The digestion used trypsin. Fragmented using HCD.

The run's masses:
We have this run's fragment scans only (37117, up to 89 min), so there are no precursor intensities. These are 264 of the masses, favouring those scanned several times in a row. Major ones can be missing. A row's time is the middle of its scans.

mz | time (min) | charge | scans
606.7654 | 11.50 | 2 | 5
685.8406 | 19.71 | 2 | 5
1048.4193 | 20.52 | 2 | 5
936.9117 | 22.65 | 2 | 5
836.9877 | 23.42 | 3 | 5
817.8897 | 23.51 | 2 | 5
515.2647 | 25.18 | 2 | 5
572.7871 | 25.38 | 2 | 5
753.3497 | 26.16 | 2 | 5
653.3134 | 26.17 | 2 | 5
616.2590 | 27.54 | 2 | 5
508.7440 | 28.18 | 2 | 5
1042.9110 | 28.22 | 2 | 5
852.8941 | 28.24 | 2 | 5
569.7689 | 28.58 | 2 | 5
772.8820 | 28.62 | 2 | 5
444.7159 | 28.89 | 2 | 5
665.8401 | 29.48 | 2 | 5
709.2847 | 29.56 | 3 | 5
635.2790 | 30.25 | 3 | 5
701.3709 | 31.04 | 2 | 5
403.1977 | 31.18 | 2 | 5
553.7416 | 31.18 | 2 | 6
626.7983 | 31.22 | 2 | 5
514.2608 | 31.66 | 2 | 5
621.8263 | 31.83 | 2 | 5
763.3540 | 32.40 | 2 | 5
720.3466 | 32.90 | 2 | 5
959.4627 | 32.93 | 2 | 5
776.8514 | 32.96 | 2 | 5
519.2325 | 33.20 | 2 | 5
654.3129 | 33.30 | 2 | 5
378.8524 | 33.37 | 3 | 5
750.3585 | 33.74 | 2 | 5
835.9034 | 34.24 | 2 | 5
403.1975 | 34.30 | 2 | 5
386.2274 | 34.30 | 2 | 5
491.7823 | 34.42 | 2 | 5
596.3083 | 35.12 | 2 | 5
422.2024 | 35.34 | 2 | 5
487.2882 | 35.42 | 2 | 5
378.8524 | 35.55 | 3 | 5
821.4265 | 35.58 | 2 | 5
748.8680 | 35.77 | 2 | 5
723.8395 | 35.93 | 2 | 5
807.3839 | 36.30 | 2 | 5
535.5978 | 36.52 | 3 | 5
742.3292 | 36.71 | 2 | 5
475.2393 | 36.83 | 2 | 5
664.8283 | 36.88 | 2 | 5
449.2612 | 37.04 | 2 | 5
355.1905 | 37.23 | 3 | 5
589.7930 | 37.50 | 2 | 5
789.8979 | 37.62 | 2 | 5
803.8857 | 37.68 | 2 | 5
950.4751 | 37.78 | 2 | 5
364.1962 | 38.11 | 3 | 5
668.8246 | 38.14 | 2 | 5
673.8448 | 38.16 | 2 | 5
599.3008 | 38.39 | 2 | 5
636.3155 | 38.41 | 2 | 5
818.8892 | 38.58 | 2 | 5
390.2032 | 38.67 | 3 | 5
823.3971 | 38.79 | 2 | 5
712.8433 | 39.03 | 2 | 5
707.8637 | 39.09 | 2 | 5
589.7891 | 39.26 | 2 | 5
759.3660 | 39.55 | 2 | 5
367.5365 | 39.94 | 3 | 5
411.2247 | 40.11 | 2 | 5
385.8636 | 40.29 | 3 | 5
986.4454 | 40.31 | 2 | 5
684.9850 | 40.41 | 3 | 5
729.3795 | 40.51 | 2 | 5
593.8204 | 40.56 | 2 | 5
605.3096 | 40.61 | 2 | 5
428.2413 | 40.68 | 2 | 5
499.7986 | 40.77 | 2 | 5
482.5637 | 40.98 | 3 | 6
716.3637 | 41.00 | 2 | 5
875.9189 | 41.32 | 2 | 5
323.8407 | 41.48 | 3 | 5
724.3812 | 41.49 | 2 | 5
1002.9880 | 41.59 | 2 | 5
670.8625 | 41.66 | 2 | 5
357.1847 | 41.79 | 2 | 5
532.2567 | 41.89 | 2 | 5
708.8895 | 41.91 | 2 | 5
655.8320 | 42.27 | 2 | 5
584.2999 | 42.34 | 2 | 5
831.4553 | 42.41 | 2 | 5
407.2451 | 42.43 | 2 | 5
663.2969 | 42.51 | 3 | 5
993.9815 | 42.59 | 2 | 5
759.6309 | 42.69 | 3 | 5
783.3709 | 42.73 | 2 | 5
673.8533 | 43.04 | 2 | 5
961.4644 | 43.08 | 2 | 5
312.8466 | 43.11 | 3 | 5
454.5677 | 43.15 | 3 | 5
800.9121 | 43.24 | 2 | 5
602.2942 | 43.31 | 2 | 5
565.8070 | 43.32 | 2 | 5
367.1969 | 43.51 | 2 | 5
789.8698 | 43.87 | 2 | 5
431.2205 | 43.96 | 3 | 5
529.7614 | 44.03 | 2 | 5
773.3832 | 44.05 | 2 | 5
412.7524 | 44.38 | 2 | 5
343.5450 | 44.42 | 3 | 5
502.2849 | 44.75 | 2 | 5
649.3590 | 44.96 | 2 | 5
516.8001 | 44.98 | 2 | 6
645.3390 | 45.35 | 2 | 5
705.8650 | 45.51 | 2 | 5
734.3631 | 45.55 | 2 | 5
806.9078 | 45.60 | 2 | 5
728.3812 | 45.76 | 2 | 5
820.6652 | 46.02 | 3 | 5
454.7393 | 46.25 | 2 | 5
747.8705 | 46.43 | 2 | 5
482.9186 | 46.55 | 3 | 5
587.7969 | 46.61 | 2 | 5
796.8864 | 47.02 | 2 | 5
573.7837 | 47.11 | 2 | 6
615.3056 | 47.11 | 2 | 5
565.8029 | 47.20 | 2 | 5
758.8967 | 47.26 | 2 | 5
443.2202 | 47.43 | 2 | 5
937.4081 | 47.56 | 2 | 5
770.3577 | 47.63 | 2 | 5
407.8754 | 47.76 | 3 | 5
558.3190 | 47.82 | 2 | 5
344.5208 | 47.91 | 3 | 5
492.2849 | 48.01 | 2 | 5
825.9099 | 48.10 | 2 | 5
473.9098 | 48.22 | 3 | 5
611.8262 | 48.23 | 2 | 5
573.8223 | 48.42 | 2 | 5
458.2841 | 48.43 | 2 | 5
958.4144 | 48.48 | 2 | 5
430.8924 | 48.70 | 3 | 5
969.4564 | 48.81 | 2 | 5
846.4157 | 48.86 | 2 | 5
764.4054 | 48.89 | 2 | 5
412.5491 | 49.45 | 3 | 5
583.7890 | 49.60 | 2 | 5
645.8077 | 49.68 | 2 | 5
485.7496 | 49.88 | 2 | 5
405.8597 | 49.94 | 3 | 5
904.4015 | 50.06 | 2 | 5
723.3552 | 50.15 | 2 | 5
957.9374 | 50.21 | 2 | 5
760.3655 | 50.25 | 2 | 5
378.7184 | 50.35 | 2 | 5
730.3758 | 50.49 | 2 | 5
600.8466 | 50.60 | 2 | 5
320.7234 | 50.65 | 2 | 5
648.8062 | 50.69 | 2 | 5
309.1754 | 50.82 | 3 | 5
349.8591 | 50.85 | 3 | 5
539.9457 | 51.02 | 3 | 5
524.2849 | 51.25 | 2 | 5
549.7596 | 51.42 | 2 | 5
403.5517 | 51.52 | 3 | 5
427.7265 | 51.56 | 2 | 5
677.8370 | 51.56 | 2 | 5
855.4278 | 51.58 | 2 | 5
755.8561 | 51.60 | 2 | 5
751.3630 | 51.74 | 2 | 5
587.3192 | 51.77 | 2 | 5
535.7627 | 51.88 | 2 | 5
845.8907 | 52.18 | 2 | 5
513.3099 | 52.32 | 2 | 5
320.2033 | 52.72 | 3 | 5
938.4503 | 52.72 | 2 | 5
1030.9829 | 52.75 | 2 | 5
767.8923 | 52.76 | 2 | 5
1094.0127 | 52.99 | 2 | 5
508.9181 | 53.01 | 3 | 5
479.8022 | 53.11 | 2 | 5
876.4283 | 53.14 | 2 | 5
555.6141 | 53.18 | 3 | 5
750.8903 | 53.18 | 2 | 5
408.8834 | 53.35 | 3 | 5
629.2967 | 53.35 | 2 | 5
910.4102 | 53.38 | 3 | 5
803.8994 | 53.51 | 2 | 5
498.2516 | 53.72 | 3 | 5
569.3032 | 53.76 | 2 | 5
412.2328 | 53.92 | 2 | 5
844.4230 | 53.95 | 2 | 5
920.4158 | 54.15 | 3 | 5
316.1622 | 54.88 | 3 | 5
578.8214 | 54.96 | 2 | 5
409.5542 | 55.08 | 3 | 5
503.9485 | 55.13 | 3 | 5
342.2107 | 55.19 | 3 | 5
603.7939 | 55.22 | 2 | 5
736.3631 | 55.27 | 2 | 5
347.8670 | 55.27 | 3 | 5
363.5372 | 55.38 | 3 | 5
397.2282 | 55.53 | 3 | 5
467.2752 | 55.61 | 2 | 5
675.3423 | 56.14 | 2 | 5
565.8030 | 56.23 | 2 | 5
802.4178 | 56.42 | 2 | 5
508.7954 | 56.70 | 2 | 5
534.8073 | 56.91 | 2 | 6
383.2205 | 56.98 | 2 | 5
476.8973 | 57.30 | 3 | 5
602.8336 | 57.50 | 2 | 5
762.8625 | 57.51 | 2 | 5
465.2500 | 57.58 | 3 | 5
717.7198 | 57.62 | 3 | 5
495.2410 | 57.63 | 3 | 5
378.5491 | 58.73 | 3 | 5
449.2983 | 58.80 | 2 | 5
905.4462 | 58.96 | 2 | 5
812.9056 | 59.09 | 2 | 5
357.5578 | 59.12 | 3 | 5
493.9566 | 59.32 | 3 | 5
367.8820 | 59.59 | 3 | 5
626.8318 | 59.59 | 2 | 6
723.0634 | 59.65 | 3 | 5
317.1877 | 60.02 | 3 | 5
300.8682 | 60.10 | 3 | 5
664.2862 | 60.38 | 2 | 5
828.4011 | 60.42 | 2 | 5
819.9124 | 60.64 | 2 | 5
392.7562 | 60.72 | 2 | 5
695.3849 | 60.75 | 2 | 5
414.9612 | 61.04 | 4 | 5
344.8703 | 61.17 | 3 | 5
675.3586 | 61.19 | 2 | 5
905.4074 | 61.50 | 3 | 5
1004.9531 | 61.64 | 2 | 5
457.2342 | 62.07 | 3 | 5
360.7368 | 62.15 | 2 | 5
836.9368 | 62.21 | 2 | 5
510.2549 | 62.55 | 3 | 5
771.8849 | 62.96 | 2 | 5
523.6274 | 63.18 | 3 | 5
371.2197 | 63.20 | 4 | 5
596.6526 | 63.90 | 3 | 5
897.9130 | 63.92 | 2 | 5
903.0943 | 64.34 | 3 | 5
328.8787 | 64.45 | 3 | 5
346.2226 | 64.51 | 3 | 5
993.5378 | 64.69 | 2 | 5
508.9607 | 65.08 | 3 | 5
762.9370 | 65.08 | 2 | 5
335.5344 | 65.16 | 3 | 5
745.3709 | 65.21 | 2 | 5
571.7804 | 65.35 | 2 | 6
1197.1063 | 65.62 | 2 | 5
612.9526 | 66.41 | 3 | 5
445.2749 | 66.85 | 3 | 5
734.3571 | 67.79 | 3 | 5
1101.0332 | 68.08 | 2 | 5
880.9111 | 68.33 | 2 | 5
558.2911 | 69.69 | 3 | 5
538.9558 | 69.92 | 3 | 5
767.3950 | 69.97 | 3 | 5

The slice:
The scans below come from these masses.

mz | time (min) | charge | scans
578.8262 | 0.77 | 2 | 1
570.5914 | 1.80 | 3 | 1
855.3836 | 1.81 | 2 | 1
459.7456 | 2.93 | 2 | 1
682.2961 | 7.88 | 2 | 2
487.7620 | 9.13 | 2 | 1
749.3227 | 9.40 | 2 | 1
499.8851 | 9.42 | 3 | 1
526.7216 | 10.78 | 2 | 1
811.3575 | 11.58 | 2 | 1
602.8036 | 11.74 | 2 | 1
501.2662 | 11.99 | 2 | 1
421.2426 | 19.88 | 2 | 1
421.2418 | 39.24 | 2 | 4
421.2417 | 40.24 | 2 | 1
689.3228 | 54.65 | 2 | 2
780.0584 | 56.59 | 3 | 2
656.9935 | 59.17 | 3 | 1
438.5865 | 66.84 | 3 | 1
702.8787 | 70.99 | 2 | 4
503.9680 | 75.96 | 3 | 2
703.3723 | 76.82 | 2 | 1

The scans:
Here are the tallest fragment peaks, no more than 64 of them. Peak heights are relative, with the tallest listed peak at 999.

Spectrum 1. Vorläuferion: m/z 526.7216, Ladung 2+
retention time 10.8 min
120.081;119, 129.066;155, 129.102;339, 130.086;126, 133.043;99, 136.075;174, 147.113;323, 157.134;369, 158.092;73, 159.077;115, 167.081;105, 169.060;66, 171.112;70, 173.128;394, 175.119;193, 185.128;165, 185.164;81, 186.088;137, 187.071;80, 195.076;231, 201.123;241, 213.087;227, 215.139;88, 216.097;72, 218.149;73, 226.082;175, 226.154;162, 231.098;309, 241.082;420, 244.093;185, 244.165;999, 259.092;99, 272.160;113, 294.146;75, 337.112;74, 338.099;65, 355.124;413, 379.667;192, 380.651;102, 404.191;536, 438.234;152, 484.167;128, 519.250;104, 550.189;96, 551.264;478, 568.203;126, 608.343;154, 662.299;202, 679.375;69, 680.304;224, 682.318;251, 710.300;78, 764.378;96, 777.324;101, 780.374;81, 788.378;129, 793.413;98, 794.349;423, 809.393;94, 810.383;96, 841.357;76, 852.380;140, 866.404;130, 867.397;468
Proposed sequence: EENEFC(+57.02)PK
Probability: 0.99
Peaks accounted for: 244.165 is y2, 404.191 is y3, 551.264 is y4, 794.349 is y6, 241.082 is b2-H2O, 355.124 is b3-H2O, 129.102 is y1-H2O, 147.113 is y1, 231.098 is a2, 680.304 is y5, 662.299 is y5-H2O, 244.093 is int(EN), 226.082 is int(EN-H2O), 226.154 is y2-H2O, 484.167 is b4-H2O, 130.086 is y1-NH3, 120.081 is Imm-F, 777.324 is y6-NH3, 133.043 is Imm-C(cam), 259.092 is b2, 216.097 is int(EN-CO)

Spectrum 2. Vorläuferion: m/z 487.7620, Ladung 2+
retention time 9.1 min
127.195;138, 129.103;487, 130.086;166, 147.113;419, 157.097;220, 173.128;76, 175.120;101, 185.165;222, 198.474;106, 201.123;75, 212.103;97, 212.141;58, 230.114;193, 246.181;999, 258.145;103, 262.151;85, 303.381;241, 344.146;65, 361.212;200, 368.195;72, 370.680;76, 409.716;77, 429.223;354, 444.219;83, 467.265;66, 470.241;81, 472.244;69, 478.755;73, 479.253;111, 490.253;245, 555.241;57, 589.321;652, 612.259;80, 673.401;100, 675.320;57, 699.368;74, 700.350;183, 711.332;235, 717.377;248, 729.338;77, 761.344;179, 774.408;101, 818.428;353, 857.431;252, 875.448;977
Proposed sequence: VGTQVEDVK
Probability: 0.99
Peaks accounted for: 246.181 is y2, 875.448 is y8, 589.321 is y5, 129.103 is a2, 147.113 is y1, 429.223 is y8-H2O^2+, 818.428 is y7, 857.431 is y8-H2O, 717.377 is y6, 490.253 is y4, 711.332 is b7-H2O, 157.097 is b2, 361.212 is y3, 230.114 is int(TQ), 700.350 is y6-NH3, 130.086 is y1-NH3, 479.253 is prec-NH3^2+, 258.145 is b3, 212.103 is int(TQ-H2O), 729.338 is b7, 409.716 is y7^2+, 699.368 is y6-H2O, 478.755 is prec-H2O^2+, 368.195 is b4-H2O, 472.244 is y4-H2O, 467.265 is b5-H2O, 344.146 is int(VED)

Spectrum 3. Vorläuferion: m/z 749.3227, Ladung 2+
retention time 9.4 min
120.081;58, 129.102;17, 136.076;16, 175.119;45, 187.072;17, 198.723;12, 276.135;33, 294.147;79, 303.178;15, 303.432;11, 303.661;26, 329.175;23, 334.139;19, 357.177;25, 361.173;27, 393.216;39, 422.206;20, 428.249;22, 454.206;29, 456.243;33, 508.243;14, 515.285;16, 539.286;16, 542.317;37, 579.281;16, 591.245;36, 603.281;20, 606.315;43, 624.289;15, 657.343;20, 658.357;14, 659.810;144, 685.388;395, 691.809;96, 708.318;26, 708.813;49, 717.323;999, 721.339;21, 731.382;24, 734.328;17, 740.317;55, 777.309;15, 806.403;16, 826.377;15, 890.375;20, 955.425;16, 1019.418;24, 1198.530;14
Proposed sequence: DAFQEADDM(+15.99)RQR
Probability: 0.99
Peaks accounted for: 717.323 is prec-CH4SO^2+, 659.810 is y11-CH4SO^2+, 691.809 is y11^2+, 120.081 is Imm-F, 740.317 is prec-H2O^2+, 175.119 is y1, 606.315 is y4, 542.317 is y4-CH4SO, 591.245 is b5, 454.206 is y7^2+, 1019.418 is y8-NH3, 721.339 is y5, 657.343 is y5-CH4SO, 890.375 is y7-NH3, 422.206 is y7-CH4SO^2+, 334.139 is b3, 187.072 is b2, 777.309 is b7, 303.178 is y2

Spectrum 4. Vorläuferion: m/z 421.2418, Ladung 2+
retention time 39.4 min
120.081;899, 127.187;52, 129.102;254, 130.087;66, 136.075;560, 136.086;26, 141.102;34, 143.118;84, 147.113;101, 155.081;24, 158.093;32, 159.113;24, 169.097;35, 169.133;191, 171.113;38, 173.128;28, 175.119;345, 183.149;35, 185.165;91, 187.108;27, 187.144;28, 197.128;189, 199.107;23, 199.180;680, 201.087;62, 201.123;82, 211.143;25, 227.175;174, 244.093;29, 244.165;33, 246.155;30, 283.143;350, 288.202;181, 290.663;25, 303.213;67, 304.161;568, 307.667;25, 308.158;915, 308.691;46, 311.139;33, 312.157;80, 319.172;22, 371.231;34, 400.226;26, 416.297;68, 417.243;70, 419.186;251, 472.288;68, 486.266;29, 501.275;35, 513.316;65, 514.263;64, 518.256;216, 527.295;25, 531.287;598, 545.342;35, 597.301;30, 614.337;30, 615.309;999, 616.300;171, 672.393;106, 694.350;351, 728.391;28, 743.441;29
Proposed sequence: LLPVDER
Probability: 0.95
Peaks accounted for: 615.309 is y5, 308.158 is y5^2+, 199.180 is a2, 304.161 is y2, 175.119 is y1, 419.186 is y3, 518.256 is y4, 169.133 is int(PV-CO), 197.128 is int(PV), 227.175 is b2, 312.157 is int(PVD), 183.149 is int(LP-CO), 158.093 is y1-NH3, 597.301 is y5-H2O, 728.391 is y6, 211.143 is int(LP)

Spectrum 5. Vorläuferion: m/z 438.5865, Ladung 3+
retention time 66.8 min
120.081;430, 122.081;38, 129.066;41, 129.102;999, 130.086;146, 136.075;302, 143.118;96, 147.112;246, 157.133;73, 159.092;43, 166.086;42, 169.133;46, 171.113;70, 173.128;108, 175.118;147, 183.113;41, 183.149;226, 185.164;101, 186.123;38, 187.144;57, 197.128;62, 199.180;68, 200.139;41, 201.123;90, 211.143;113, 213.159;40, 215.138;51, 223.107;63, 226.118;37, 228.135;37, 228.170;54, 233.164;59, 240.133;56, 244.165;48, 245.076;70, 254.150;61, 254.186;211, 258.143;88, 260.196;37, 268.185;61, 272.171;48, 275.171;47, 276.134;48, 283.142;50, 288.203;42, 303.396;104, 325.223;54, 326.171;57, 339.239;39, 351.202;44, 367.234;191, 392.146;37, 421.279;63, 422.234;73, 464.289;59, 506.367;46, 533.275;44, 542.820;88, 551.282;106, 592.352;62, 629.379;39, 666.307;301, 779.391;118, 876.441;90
Proposed sequence: VKPLPLDEFQK
Probability: 0.99
Peaks accounted for: 129.102 is y1-H2O, 120.081 is Imm-F, 666.307 is y5, 147.112 is y1, 130.086 is y1-NH3, 779.391 is y6, 211.143 is b2-NH3, 551.282 is y4, 876.441 is y7, 258.143 is y2-NH3, 422.234 is y3, 421.279 is b4-NH3, 268.185 is b5^2+, 326.171 is int(PLD), 325.223 is b3, 228.170 is b2, 275.171 is y2, 533.275 is y4-H2O, 339.239 is int(KPL), 392.146 is int(DEF)

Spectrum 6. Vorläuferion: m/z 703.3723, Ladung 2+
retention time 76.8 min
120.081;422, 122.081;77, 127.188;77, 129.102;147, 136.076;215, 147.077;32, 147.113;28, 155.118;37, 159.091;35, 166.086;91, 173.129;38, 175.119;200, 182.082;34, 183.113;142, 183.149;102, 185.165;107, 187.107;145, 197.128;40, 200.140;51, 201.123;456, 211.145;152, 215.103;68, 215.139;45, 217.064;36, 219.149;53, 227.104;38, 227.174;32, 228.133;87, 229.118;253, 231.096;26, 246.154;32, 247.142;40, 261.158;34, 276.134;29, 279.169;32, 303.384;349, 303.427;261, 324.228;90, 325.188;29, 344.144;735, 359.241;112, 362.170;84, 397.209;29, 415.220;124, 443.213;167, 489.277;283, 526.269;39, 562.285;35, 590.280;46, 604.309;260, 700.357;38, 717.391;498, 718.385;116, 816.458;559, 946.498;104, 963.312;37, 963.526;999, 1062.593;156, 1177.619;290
Proposed sequence: N(+0.98)LDVFVLDNSLR
Probability: 0.98
Peaks accounted for: 963.526 is y8, 344.144 is b3, 816.458 is y7, 717.391 is y6, 201.123 is a2, 120.081 is Imm-F, 1177.619 is y10, 489.277 is y4, 604.309 is y5, 229.118 is b2, 175.119 is y1, 443.213 is b4, 1062.593 is y9, 187.107 is int(DV-CO), 415.220 is a4, 946.498 is y8-NH3, 362.170 is int(DVF), 215.103 is int(DV), 219.149 is int(VF-CO), 590.280 is b5, 247.142 is int(VF), 700.357 is y6-NH3, 562.285 is a5

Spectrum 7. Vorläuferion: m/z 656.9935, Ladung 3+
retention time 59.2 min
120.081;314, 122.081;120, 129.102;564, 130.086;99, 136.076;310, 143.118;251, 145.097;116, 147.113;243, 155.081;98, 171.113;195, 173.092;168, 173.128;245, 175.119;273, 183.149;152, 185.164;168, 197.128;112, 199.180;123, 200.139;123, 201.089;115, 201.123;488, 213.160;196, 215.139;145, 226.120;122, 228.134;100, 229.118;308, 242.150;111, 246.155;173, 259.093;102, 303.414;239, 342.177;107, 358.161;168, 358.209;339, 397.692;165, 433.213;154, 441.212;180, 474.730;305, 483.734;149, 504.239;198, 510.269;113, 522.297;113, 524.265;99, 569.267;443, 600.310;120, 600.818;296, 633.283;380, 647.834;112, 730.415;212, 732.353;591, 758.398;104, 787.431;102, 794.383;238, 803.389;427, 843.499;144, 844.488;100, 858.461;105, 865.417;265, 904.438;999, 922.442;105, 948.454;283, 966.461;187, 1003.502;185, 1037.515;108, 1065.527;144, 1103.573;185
Proposed sequence: AERPDPQATVTAVEEEAR
Probability: 0.99
Peaks accounted for: 904.438 is y8, 732.353 is y6, 201.123 is int(TV), 569.267 is b5, 803.389 is y7, 633.283 is y5, 229.118 is int(VE), 474.730 is b9-H2O^2+, 948.454 is b9-H2O, 175.119 is y1, 865.417 is b8, 143.118 is int(AV-CO), 173.128 is int(TV-CO), 794.383 is b7, 504.239 is y4, 171.113 is int(AV), 966.461 is b9, 1003.502 is y9, 246.155 is y2, 358.161 is y6-NH3^2+, 173.092 is a2, 397.692 is b7^2+, 433.213 is b8^2+, 483.734 is b9^2+, 1065.527 is b10, 226.120 is int(PQ), 201.089 is b2, 259.093 is int(EE), 524.265 is b10-H2O^2+

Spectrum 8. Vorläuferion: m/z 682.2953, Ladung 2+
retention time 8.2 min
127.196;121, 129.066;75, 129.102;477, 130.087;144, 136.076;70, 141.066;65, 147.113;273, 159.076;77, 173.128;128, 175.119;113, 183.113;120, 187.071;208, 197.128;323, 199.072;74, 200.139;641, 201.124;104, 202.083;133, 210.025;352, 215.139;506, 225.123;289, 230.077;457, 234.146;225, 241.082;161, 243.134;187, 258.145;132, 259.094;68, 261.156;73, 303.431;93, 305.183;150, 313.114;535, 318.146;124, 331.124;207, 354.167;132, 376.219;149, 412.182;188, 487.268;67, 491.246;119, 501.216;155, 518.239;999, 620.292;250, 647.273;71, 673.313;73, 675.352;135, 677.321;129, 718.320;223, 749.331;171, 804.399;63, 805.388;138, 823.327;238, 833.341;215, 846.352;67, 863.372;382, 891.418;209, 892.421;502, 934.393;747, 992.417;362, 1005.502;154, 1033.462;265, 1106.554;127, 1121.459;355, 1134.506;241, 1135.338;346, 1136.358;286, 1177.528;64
Proposed sequence: ELEENEEDAASK
Probability: 0.99
Peaks accounted for: 215.139 is a2, 129.102 is y1-H2O, 863.372 is y8, 992.417 is y9, 1121.459 is y10, 225.123 is b2-H2O, 147.113 is y1, 620.292 is y6, 234.146 is y2, 243.134 is b2, 749.331 is y7, 501.216 is b4, 305.183 is y3, 376.219 is y4, 130.087 is y1-NH3, 354.167 is b3-H2O, 491.246 is y5, 846.352 is y8-NH3

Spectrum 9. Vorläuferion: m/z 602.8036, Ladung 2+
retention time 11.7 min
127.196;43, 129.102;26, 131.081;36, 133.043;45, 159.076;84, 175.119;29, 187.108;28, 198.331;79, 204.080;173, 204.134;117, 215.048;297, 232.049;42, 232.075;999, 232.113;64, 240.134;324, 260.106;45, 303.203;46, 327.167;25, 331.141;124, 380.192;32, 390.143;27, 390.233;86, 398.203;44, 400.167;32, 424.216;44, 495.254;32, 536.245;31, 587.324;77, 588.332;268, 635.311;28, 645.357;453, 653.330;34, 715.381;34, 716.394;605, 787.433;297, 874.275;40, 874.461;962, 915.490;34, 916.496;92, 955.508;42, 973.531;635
Proposed sequence: AC(+57.02)VSAAGPTSVGK
Probability: 0.99
Peaks accounted for: 232.075 is b2, 874.461 is y10, 973.531 is y11, 716.394 is y8, 645.357 is y7, 787.433 is y9, 588.332 is y6, 204.080 is a2, 331.141 is b3, 204.134 is y2, 390.233 is y4, 159.076 is int(SA), 232.113 is int(C(+57.02)V-CO), 303.203 is y3, 133.043 is Imm-C(cam), 260.106 is int(C(+57.02)V), 955.508 is y11-H2O, 131.081 is int(SA-CO), 400.167 is b4-H2O, 187.108 is y2-NH3, 129.102 is y1-H2O, 327.167 is int(AGPT)

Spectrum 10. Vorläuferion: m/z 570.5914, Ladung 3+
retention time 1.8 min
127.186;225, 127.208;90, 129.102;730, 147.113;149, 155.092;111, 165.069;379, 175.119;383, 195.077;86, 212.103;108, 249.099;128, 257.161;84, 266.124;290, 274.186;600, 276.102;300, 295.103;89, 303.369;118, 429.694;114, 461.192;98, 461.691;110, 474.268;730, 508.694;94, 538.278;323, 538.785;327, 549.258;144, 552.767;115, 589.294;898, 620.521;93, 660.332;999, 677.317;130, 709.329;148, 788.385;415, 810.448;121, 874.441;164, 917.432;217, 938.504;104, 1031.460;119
Proposed sequence: M(+15.99)QQM(+15.99)KNEQADAEVR
Probability: 0.99
Peaks accounted for: 660.332 is y6, 589.294 is y5, 474.268 is y4, 274.186 is y2, 788.385 is y7, 175.119 is y1, 276.102 is b2, 917.432 is y8, 709.329 is y12-NH3^2+, 549.258 is prec-CH4SO^3+, 461.691 is b7^2+, 212.103 is b2-CH4SO, 257.161 is y2-NH3

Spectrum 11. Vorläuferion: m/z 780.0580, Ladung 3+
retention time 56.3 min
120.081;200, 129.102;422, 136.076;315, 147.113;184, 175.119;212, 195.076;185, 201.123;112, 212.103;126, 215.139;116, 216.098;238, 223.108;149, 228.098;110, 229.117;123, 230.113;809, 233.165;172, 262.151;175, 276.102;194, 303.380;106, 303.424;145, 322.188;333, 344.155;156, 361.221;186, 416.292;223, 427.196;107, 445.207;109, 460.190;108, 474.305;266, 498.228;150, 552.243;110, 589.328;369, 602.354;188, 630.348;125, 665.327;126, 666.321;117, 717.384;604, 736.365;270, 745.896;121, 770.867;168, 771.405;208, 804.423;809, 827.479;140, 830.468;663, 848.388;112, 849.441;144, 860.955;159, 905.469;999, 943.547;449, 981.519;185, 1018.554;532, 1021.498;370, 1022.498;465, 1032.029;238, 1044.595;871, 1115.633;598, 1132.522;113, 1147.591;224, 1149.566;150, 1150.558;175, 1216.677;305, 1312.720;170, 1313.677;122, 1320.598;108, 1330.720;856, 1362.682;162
Proposed sequence: GAM(+15.99)TTEQIKNTELTSQDIVSR
Probability: 0.99
Peaks accounted for: 905.469 is y8, 804.423 is y7, 717.384 is y6, 1018.554 is y9, 589.328 is y5, 474.305 is y4, 1032.029 is y18^2+, 1147.591 is y10, 175.119 is y1, 276.102 is b3, 361.221 is y3, 981.519 is y17^2+, 262.151 is y2, 1362.682 is y12, 212.103 is b3-CH4SO, 745.896 is y13^2+, 848.388 is b8, 460.190 is b5-H2O, 1320.598 is b12

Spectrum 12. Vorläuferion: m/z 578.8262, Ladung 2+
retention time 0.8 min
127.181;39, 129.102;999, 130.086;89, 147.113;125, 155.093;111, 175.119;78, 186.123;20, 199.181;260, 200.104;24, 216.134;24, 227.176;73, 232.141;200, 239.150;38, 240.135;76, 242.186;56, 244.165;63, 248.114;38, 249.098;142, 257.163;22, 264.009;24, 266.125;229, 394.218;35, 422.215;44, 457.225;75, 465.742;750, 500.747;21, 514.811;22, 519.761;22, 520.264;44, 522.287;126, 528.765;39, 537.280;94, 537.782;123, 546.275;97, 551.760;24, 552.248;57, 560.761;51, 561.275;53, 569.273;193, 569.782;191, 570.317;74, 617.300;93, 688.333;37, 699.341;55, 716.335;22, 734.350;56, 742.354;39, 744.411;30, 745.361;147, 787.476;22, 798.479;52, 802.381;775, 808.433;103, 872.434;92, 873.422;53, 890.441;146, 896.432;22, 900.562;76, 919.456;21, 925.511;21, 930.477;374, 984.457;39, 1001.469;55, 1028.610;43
Proposed sequence: IIKGGAAAQDGR
Probability: 0.99
Peaks accounted for: 802.381 is y9, 465.742 is y10^2+, 930.477 is y10, 199.181 is a2, 232.141 is y2, 745.361 is y8, 522.287 is y11^2+, 617.300 is y6, 175.119 is y1, 457.225 is y10-NH3^2+, 570.317 is prec-NH3^2+, 227.176 is b2, 242.186 is int(IK), 688.333 is y7, 200.104 is int(AQ), 925.511 is b10, 186.123 is int(KG)

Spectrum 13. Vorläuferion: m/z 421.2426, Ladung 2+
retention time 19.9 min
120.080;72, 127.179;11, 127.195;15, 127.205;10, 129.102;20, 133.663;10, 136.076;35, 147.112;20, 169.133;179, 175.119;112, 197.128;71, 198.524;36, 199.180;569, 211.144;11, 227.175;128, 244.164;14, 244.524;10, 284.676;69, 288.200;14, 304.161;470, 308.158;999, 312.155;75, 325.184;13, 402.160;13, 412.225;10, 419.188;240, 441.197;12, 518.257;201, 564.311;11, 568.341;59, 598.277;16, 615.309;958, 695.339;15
Same precursor as scan 4, but 20 min earlier. Recurring here: that scan's b2, y1, y2, y3, y4, y5 and y5^2+.
Proposed sequence: LLPVDER
Probability: 0.85
Peaks accounted for: 308.158 is y5^2+, 615.309 is y5, 199.180 is a2, 304.161 is y2, 419.188 is y3, 518.257 is y4, 169.133 is int(PV-CO), 227.175 is b2, 175.119 is y1, 312.155 is int(PVD), 197.128 is int(PV), 598.277 is y5-NH3, 402.160 is y3-NH3, 441.197 is int(PVDE), 211.144 is int(LP)

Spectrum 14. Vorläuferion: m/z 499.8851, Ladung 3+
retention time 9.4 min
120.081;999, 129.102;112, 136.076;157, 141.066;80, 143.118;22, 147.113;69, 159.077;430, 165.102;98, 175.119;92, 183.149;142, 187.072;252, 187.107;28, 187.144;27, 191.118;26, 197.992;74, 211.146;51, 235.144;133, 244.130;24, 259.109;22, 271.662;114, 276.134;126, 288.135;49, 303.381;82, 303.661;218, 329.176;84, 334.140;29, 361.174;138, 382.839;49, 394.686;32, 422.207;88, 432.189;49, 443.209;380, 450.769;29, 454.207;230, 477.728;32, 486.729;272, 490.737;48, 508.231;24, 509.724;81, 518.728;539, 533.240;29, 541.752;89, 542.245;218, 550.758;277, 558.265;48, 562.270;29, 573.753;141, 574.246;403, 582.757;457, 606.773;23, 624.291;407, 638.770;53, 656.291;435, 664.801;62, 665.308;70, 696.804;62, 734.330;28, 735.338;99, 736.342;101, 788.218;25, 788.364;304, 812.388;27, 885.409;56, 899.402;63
The same neutral mass as scan 3, at another charge and at about the same time. Recurring here: scan 3's b2, b3, y1 and y7^2+.
Proposed sequence: DAFQEADDM(+15.99)RQR
Probability: 0.99
Peaks accounted for: 120.081 is Imm-F, 518.728 is y8^2+, 582.757 is y9^2+, 656.291 is y10^2+, 159.077 is a2, 624.291 is y10-CH4SO^2+, 574.246 is y9-NH3^2+, 550.758 is y9-CH4SO^2+, 486.729 is y8-CH4SO^2+, 187.072 is b2, 454.207 is y7^2+, 303.661 is y4^2+, 573.753 is y9-H2O^2+, 361.174 is y5^2+, 276.134 is int(FQ), 271.662 is y4-CH4SO^2+, 175.119 is y1, 422.207 is y7-CH4SO^2+, 329.176 is y5-CH4SO^2+, 509.724 is y8-H2O^2+, 334.140 is b3

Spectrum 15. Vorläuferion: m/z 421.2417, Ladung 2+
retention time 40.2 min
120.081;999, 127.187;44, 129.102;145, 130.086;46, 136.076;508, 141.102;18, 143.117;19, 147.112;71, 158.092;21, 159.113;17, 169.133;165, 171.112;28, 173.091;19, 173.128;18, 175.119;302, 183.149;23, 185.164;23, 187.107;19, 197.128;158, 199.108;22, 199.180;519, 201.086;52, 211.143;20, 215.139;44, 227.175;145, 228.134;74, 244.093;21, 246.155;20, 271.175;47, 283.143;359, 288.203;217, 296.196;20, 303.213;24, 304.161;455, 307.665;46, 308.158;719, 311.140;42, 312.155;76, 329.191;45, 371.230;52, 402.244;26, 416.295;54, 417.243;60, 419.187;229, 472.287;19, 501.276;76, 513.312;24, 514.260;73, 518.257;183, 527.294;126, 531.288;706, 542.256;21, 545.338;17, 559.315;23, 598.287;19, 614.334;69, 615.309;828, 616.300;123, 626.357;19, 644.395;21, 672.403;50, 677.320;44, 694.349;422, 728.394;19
Same precursor as scan 4. Shared peaks include scan 4's b2, y1, y2, y3, y4, y5, y5^2+ and y6.
Proposed sequence: LLPVDER
Probability: 0.95
Peaks accounted for: 615.309 is y5, 308.158 is y5^2+, 199.180 is a2, 304.161 is y2, 175.119 is y1, 419.187 is y3, 518.257 is y4, 227.175 is b2, 312.155 is int(PVD), 158.092 is y1-NH3, 728.394 is y6, 598.287 is y5-NH3

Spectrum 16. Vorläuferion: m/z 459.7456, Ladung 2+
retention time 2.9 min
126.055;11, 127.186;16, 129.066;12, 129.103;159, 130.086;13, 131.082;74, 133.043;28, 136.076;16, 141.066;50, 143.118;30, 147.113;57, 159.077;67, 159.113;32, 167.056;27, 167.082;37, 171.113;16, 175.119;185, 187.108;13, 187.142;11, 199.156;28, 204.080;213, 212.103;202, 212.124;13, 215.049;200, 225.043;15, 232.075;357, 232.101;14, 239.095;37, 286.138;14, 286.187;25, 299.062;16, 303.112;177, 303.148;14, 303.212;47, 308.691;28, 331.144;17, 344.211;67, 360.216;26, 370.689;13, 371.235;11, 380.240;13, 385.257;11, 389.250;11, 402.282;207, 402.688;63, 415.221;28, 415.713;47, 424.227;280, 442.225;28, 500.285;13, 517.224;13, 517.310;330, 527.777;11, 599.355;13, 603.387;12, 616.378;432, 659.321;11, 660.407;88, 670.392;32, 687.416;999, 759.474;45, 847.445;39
Proposed sequence: AC(+57.02)AVDVKR
Probability: 0.99
Peaks accounted for: 687.416 is y6, 616.378 is y5, 232.075 is b2, 517.310 is y4, 424.227 is y7^2+, 204.080 is a2, 402.282 is y3, 175.119 is y1, 303.112 is b3, 344.211 is y6^2+, 303.212 is y2, 415.713 is y7-NH3^2+, 847.445 is y7, 670.392 is y6-NH3, 143.118 is int(AV-CO), 133.043 is Imm-C(cam), 415.221 is y7-H2O^2+, 308.691 is y5^2+, 286.187 is y2-NH3, 331.144 is int(C(+57.02)AV), 171.113 is int(AV), 286.138 is int(AVD), 500.285 is y4-NH3, 599.355 is y5-NH3, 385.257 is y3-NH3

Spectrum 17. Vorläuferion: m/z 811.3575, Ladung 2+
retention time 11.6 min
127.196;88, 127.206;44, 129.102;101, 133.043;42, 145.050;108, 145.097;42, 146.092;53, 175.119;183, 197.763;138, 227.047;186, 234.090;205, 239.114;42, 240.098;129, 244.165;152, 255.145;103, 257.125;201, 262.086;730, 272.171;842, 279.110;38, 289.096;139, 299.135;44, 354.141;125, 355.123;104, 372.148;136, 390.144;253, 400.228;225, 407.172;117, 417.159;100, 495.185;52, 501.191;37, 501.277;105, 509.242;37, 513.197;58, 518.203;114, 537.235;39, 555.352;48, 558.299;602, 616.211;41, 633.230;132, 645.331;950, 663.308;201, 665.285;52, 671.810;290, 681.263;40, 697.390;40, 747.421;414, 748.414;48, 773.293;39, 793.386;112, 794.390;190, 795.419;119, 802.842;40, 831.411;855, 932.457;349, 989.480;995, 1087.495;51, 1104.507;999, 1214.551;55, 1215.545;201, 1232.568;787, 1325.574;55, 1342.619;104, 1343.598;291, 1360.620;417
Proposed sequence: TC(+57.02)QQDGTWSGTQPR
Probability: 0.99
Peaks accounted for: 1104.507 is y10, 989.480 is y9, 645.331 is y6, 831.411 is y7, 272.171 is y2, 1232.568 is y11, 262.086 is b2, 558.299 is y5, 1360.620 is y12, 932.457 is y8, 1343.598 is y12-NH3, 671.810 is y12-H2O^2+, 390.144 is b3, 400.228 is y3, 234.090 is a2, 1215.545 is y11-NH3, 257.125 is int(QQ), 175.119 is y1, 289.096 is int(C(+57.02)Q), 372.148 is int(QQD), 633.230 is b5, 518.203 is b4, 501.277 is y4, 1342.619 is y12-H2O, 255.145 is y2-NH3, 1214.551 is y11-H2O, 133.043 is Imm-C(cam), 802.842 is prec-NH3^2+, 773.293 is b7-H2O

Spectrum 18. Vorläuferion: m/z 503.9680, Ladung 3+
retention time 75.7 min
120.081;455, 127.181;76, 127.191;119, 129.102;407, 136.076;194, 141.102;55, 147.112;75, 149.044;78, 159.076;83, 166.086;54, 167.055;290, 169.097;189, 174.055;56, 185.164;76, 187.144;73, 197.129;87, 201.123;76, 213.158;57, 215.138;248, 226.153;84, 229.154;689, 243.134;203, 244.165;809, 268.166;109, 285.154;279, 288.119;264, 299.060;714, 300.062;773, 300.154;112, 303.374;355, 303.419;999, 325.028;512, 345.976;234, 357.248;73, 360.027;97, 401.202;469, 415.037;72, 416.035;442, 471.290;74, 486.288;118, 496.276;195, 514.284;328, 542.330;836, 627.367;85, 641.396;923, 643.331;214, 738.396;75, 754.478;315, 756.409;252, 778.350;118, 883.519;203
Proposed sequence: ITGEILEIVANLPK
Probability: 0.99
Peaks accounted for: 641.396 is y6, 542.330 is y5, 244.165 is y2, 401.202 is b4, 129.102 is y1-H2O, 514.284 is b5, 754.478 is y7, 285.154 is int(VAN), 288.119 is int(TGE), 756.409 is b7, 215.138 is b2, 883.519 is y8, 496.276 is b5-H2O, 486.288 is a5, 300.154 is int(GEI), 197.129 is b2-H2O, 627.367 is b6, 226.153 is y2-H2O, 147.112 is y1, 738.396 is b7-H2O, 471.290 is y4, 187.144 is a2, 357.248 is y3

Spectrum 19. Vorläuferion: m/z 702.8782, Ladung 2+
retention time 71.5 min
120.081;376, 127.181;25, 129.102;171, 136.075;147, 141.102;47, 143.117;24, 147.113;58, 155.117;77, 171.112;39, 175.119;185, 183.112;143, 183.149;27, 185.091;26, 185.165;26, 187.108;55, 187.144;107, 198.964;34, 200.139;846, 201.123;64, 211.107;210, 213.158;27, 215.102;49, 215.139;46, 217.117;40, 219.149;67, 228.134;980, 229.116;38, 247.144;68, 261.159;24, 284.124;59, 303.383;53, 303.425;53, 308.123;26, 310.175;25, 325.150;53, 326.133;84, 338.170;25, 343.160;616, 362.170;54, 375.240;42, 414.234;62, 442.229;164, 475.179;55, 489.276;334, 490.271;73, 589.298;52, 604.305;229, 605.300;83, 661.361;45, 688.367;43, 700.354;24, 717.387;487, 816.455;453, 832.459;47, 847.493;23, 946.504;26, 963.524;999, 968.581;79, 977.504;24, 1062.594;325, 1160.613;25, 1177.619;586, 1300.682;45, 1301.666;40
Compared with scan 6, the neutral mass is about 0.99 Da lighter. Recurring here: scan 6's y1, y4, y5, y6, y7, y8, y9 and y10. Shifted by that mass: scan 6's b2 to 228.134, b3 to 343.160, b4 to 442.229, b5 to 589.298.
Proposed sequence: NLDVFVLDNSLR
Probability: 0.99
Peaks accounted for: 963.524 is y8, 228.134 is b2, 200.139 is a2, 343.160 is b3, 1177.619 is y10, 717.387 is y6, 816.455 is y7, 120.081 is Imm-F, 489.276 is y4, 1062.594 is y9, 604.305 is y5, 211.107 is b2-NH3, 175.119 is y1, 442.229 is b4, 183.112 is int(SL-H2O), 326.133 is b3-NH3, 247.144 is int(VF), 219.149 is int(VF-CO), 201.123 is int(SL), 414.234 is a4, 187.108 is int(DV-CO), 362.170 is int(DVF), 325.150 is b3-H2O, 589.298 is b5, 215.102 is int(DV), 688.367 is b6, 229.116 is int(LD), 213.158 is int(VL), 185.165 is int(VL-CO), 946.504 is y8-NH3, 700.354 is y6-NH3

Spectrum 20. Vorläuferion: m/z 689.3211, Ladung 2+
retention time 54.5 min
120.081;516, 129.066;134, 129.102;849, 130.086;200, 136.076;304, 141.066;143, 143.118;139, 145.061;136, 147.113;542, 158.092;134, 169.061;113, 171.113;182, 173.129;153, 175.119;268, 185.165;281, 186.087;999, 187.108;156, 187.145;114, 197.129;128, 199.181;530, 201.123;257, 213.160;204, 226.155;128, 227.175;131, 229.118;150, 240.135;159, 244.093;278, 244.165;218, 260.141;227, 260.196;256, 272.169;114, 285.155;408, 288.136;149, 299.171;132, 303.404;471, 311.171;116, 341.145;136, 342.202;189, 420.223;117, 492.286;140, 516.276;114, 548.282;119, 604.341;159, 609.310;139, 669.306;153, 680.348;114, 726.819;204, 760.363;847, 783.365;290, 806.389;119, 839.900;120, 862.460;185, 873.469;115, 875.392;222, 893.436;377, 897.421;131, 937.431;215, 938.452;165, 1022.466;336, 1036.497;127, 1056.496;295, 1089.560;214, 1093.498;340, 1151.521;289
Proposed sequence: ANVAFDPDQWSK
Probability: 0.90
Peaks accounted for: 186.087 is b2, 129.102 is y1-H2O, 760.363 is y6, 147.113 is y1, 120.081 is Imm-F, 285.155 is b3, 1093.498 is y9, 1022.466 is y8, 875.392 is y7, 130.086 is y1-NH3, 341.145 is int(PDQ), 158.092 is a2, 548.282 is y4, 420.223 is y3, 169.061 is b2-NH3

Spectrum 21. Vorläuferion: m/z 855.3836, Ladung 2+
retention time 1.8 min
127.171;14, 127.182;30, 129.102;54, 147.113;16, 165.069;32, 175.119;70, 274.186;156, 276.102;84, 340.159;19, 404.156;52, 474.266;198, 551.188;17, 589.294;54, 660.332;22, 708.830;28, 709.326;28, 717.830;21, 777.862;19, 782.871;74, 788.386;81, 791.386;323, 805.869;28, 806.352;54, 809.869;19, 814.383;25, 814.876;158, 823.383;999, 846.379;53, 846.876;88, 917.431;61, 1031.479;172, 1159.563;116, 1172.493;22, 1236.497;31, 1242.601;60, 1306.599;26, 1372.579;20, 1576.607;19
Same neutral mass as scan 10, at another charge and at about the same time. Shared peaks include that scan's b2, y1, y2, y4, y5, y6, y7 and y8.
Proposed sequence: M(+15.99)QQM(+15.99)KNEQADAEVR
Probability: 0.99
Peaks accounted for: 823.383 is prec-CH4SO^2+, 474.266 is y4, 1031.479 is y9, 274.186 is y2, 1159.563 is y10, 846.876 is prec-NH3^2+, 276.102 is b2, 788.386 is y7, 175.119 is y1, 917.431 is y8, 1242.601 is y11-CH4SO, 589.294 is y5, 846.379 is prec-H2O^2+, 404.156 is b3, 1236.497 is b10, 709.326 is y12-NH3^2+, 708.830 is y12-H2O^2+, 1306.599 is y11, 1172.493 is b10-CH4SO, 660.332 is y6, 717.830 is y12^2+, 1372.579 is b12-CH4SO, 340.159 is b3-CH4SO, 551.188 is b4

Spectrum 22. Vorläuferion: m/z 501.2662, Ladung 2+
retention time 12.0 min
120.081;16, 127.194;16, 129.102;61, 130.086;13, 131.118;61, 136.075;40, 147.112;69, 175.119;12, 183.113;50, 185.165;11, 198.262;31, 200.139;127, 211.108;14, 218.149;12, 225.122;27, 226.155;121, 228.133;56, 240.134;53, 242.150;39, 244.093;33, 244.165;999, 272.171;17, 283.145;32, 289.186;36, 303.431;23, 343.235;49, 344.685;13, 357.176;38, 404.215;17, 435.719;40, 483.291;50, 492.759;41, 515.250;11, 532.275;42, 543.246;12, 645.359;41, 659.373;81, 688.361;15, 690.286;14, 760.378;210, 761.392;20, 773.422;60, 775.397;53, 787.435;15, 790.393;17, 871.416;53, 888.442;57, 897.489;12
Proposed sequence: IQDIQDAAK
Probability: 0.99
Peaks accounted for: 760.378 is y7, 200.139 is y2-H2O, 147.112 is y1, 129.102 is y1-H2O, 888.442 is y8, 871.416 is y8-NH3, 532.275 is y5, 645.359 is y6, 435.719 is y8-H2O^2+, 242.150 is b2, 357.176 is b3, 289.186 is y3, 225.122 is b2-NH3, 404.215 is y4, 130.086 is y1-NH3, 218.149 is y2, 515.250 is y5-NH3

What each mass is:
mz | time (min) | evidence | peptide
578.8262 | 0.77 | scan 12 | IIKGGAAAQDGR
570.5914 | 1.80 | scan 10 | M(+15.99)QQM(+15.99)KNEQADAEVR
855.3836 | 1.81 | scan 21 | M(+15.99)QQM(+15.99)KNEQADAEVR
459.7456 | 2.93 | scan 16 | AC(+57.02)AVDVKR
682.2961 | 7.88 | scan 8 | ELEENEEDAASK
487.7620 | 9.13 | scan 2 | VGTQVEDVK
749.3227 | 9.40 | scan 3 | DAFQEADDM(+15.99)RQR
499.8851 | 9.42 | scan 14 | DAFQEADDM(+15.99)RQR
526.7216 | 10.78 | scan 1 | EENEFC(+57.02)PK
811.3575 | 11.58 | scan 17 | TC(+57.02)QQDGTWSGTQPR
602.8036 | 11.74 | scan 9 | AC(+57.02)VSAAGPTSVGK
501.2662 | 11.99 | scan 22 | IQDIQDAAK
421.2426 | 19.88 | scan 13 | LLPVDER
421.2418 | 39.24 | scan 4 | LLPVDER
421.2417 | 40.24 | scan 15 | LLPVDER
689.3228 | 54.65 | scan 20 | ANVAFDPDQWSK
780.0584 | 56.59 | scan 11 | GAM(+15.99)TTEQIKNTELTSQDIVSR
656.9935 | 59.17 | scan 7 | AERPDPQATVTAVEEEAR
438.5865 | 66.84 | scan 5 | VKPLPLDEFQK
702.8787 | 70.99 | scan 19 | NLDVFVLDNSLR
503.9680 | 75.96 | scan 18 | ITGEILEIVANLPK
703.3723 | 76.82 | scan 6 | N(+0.98)LDVFVLDNSLR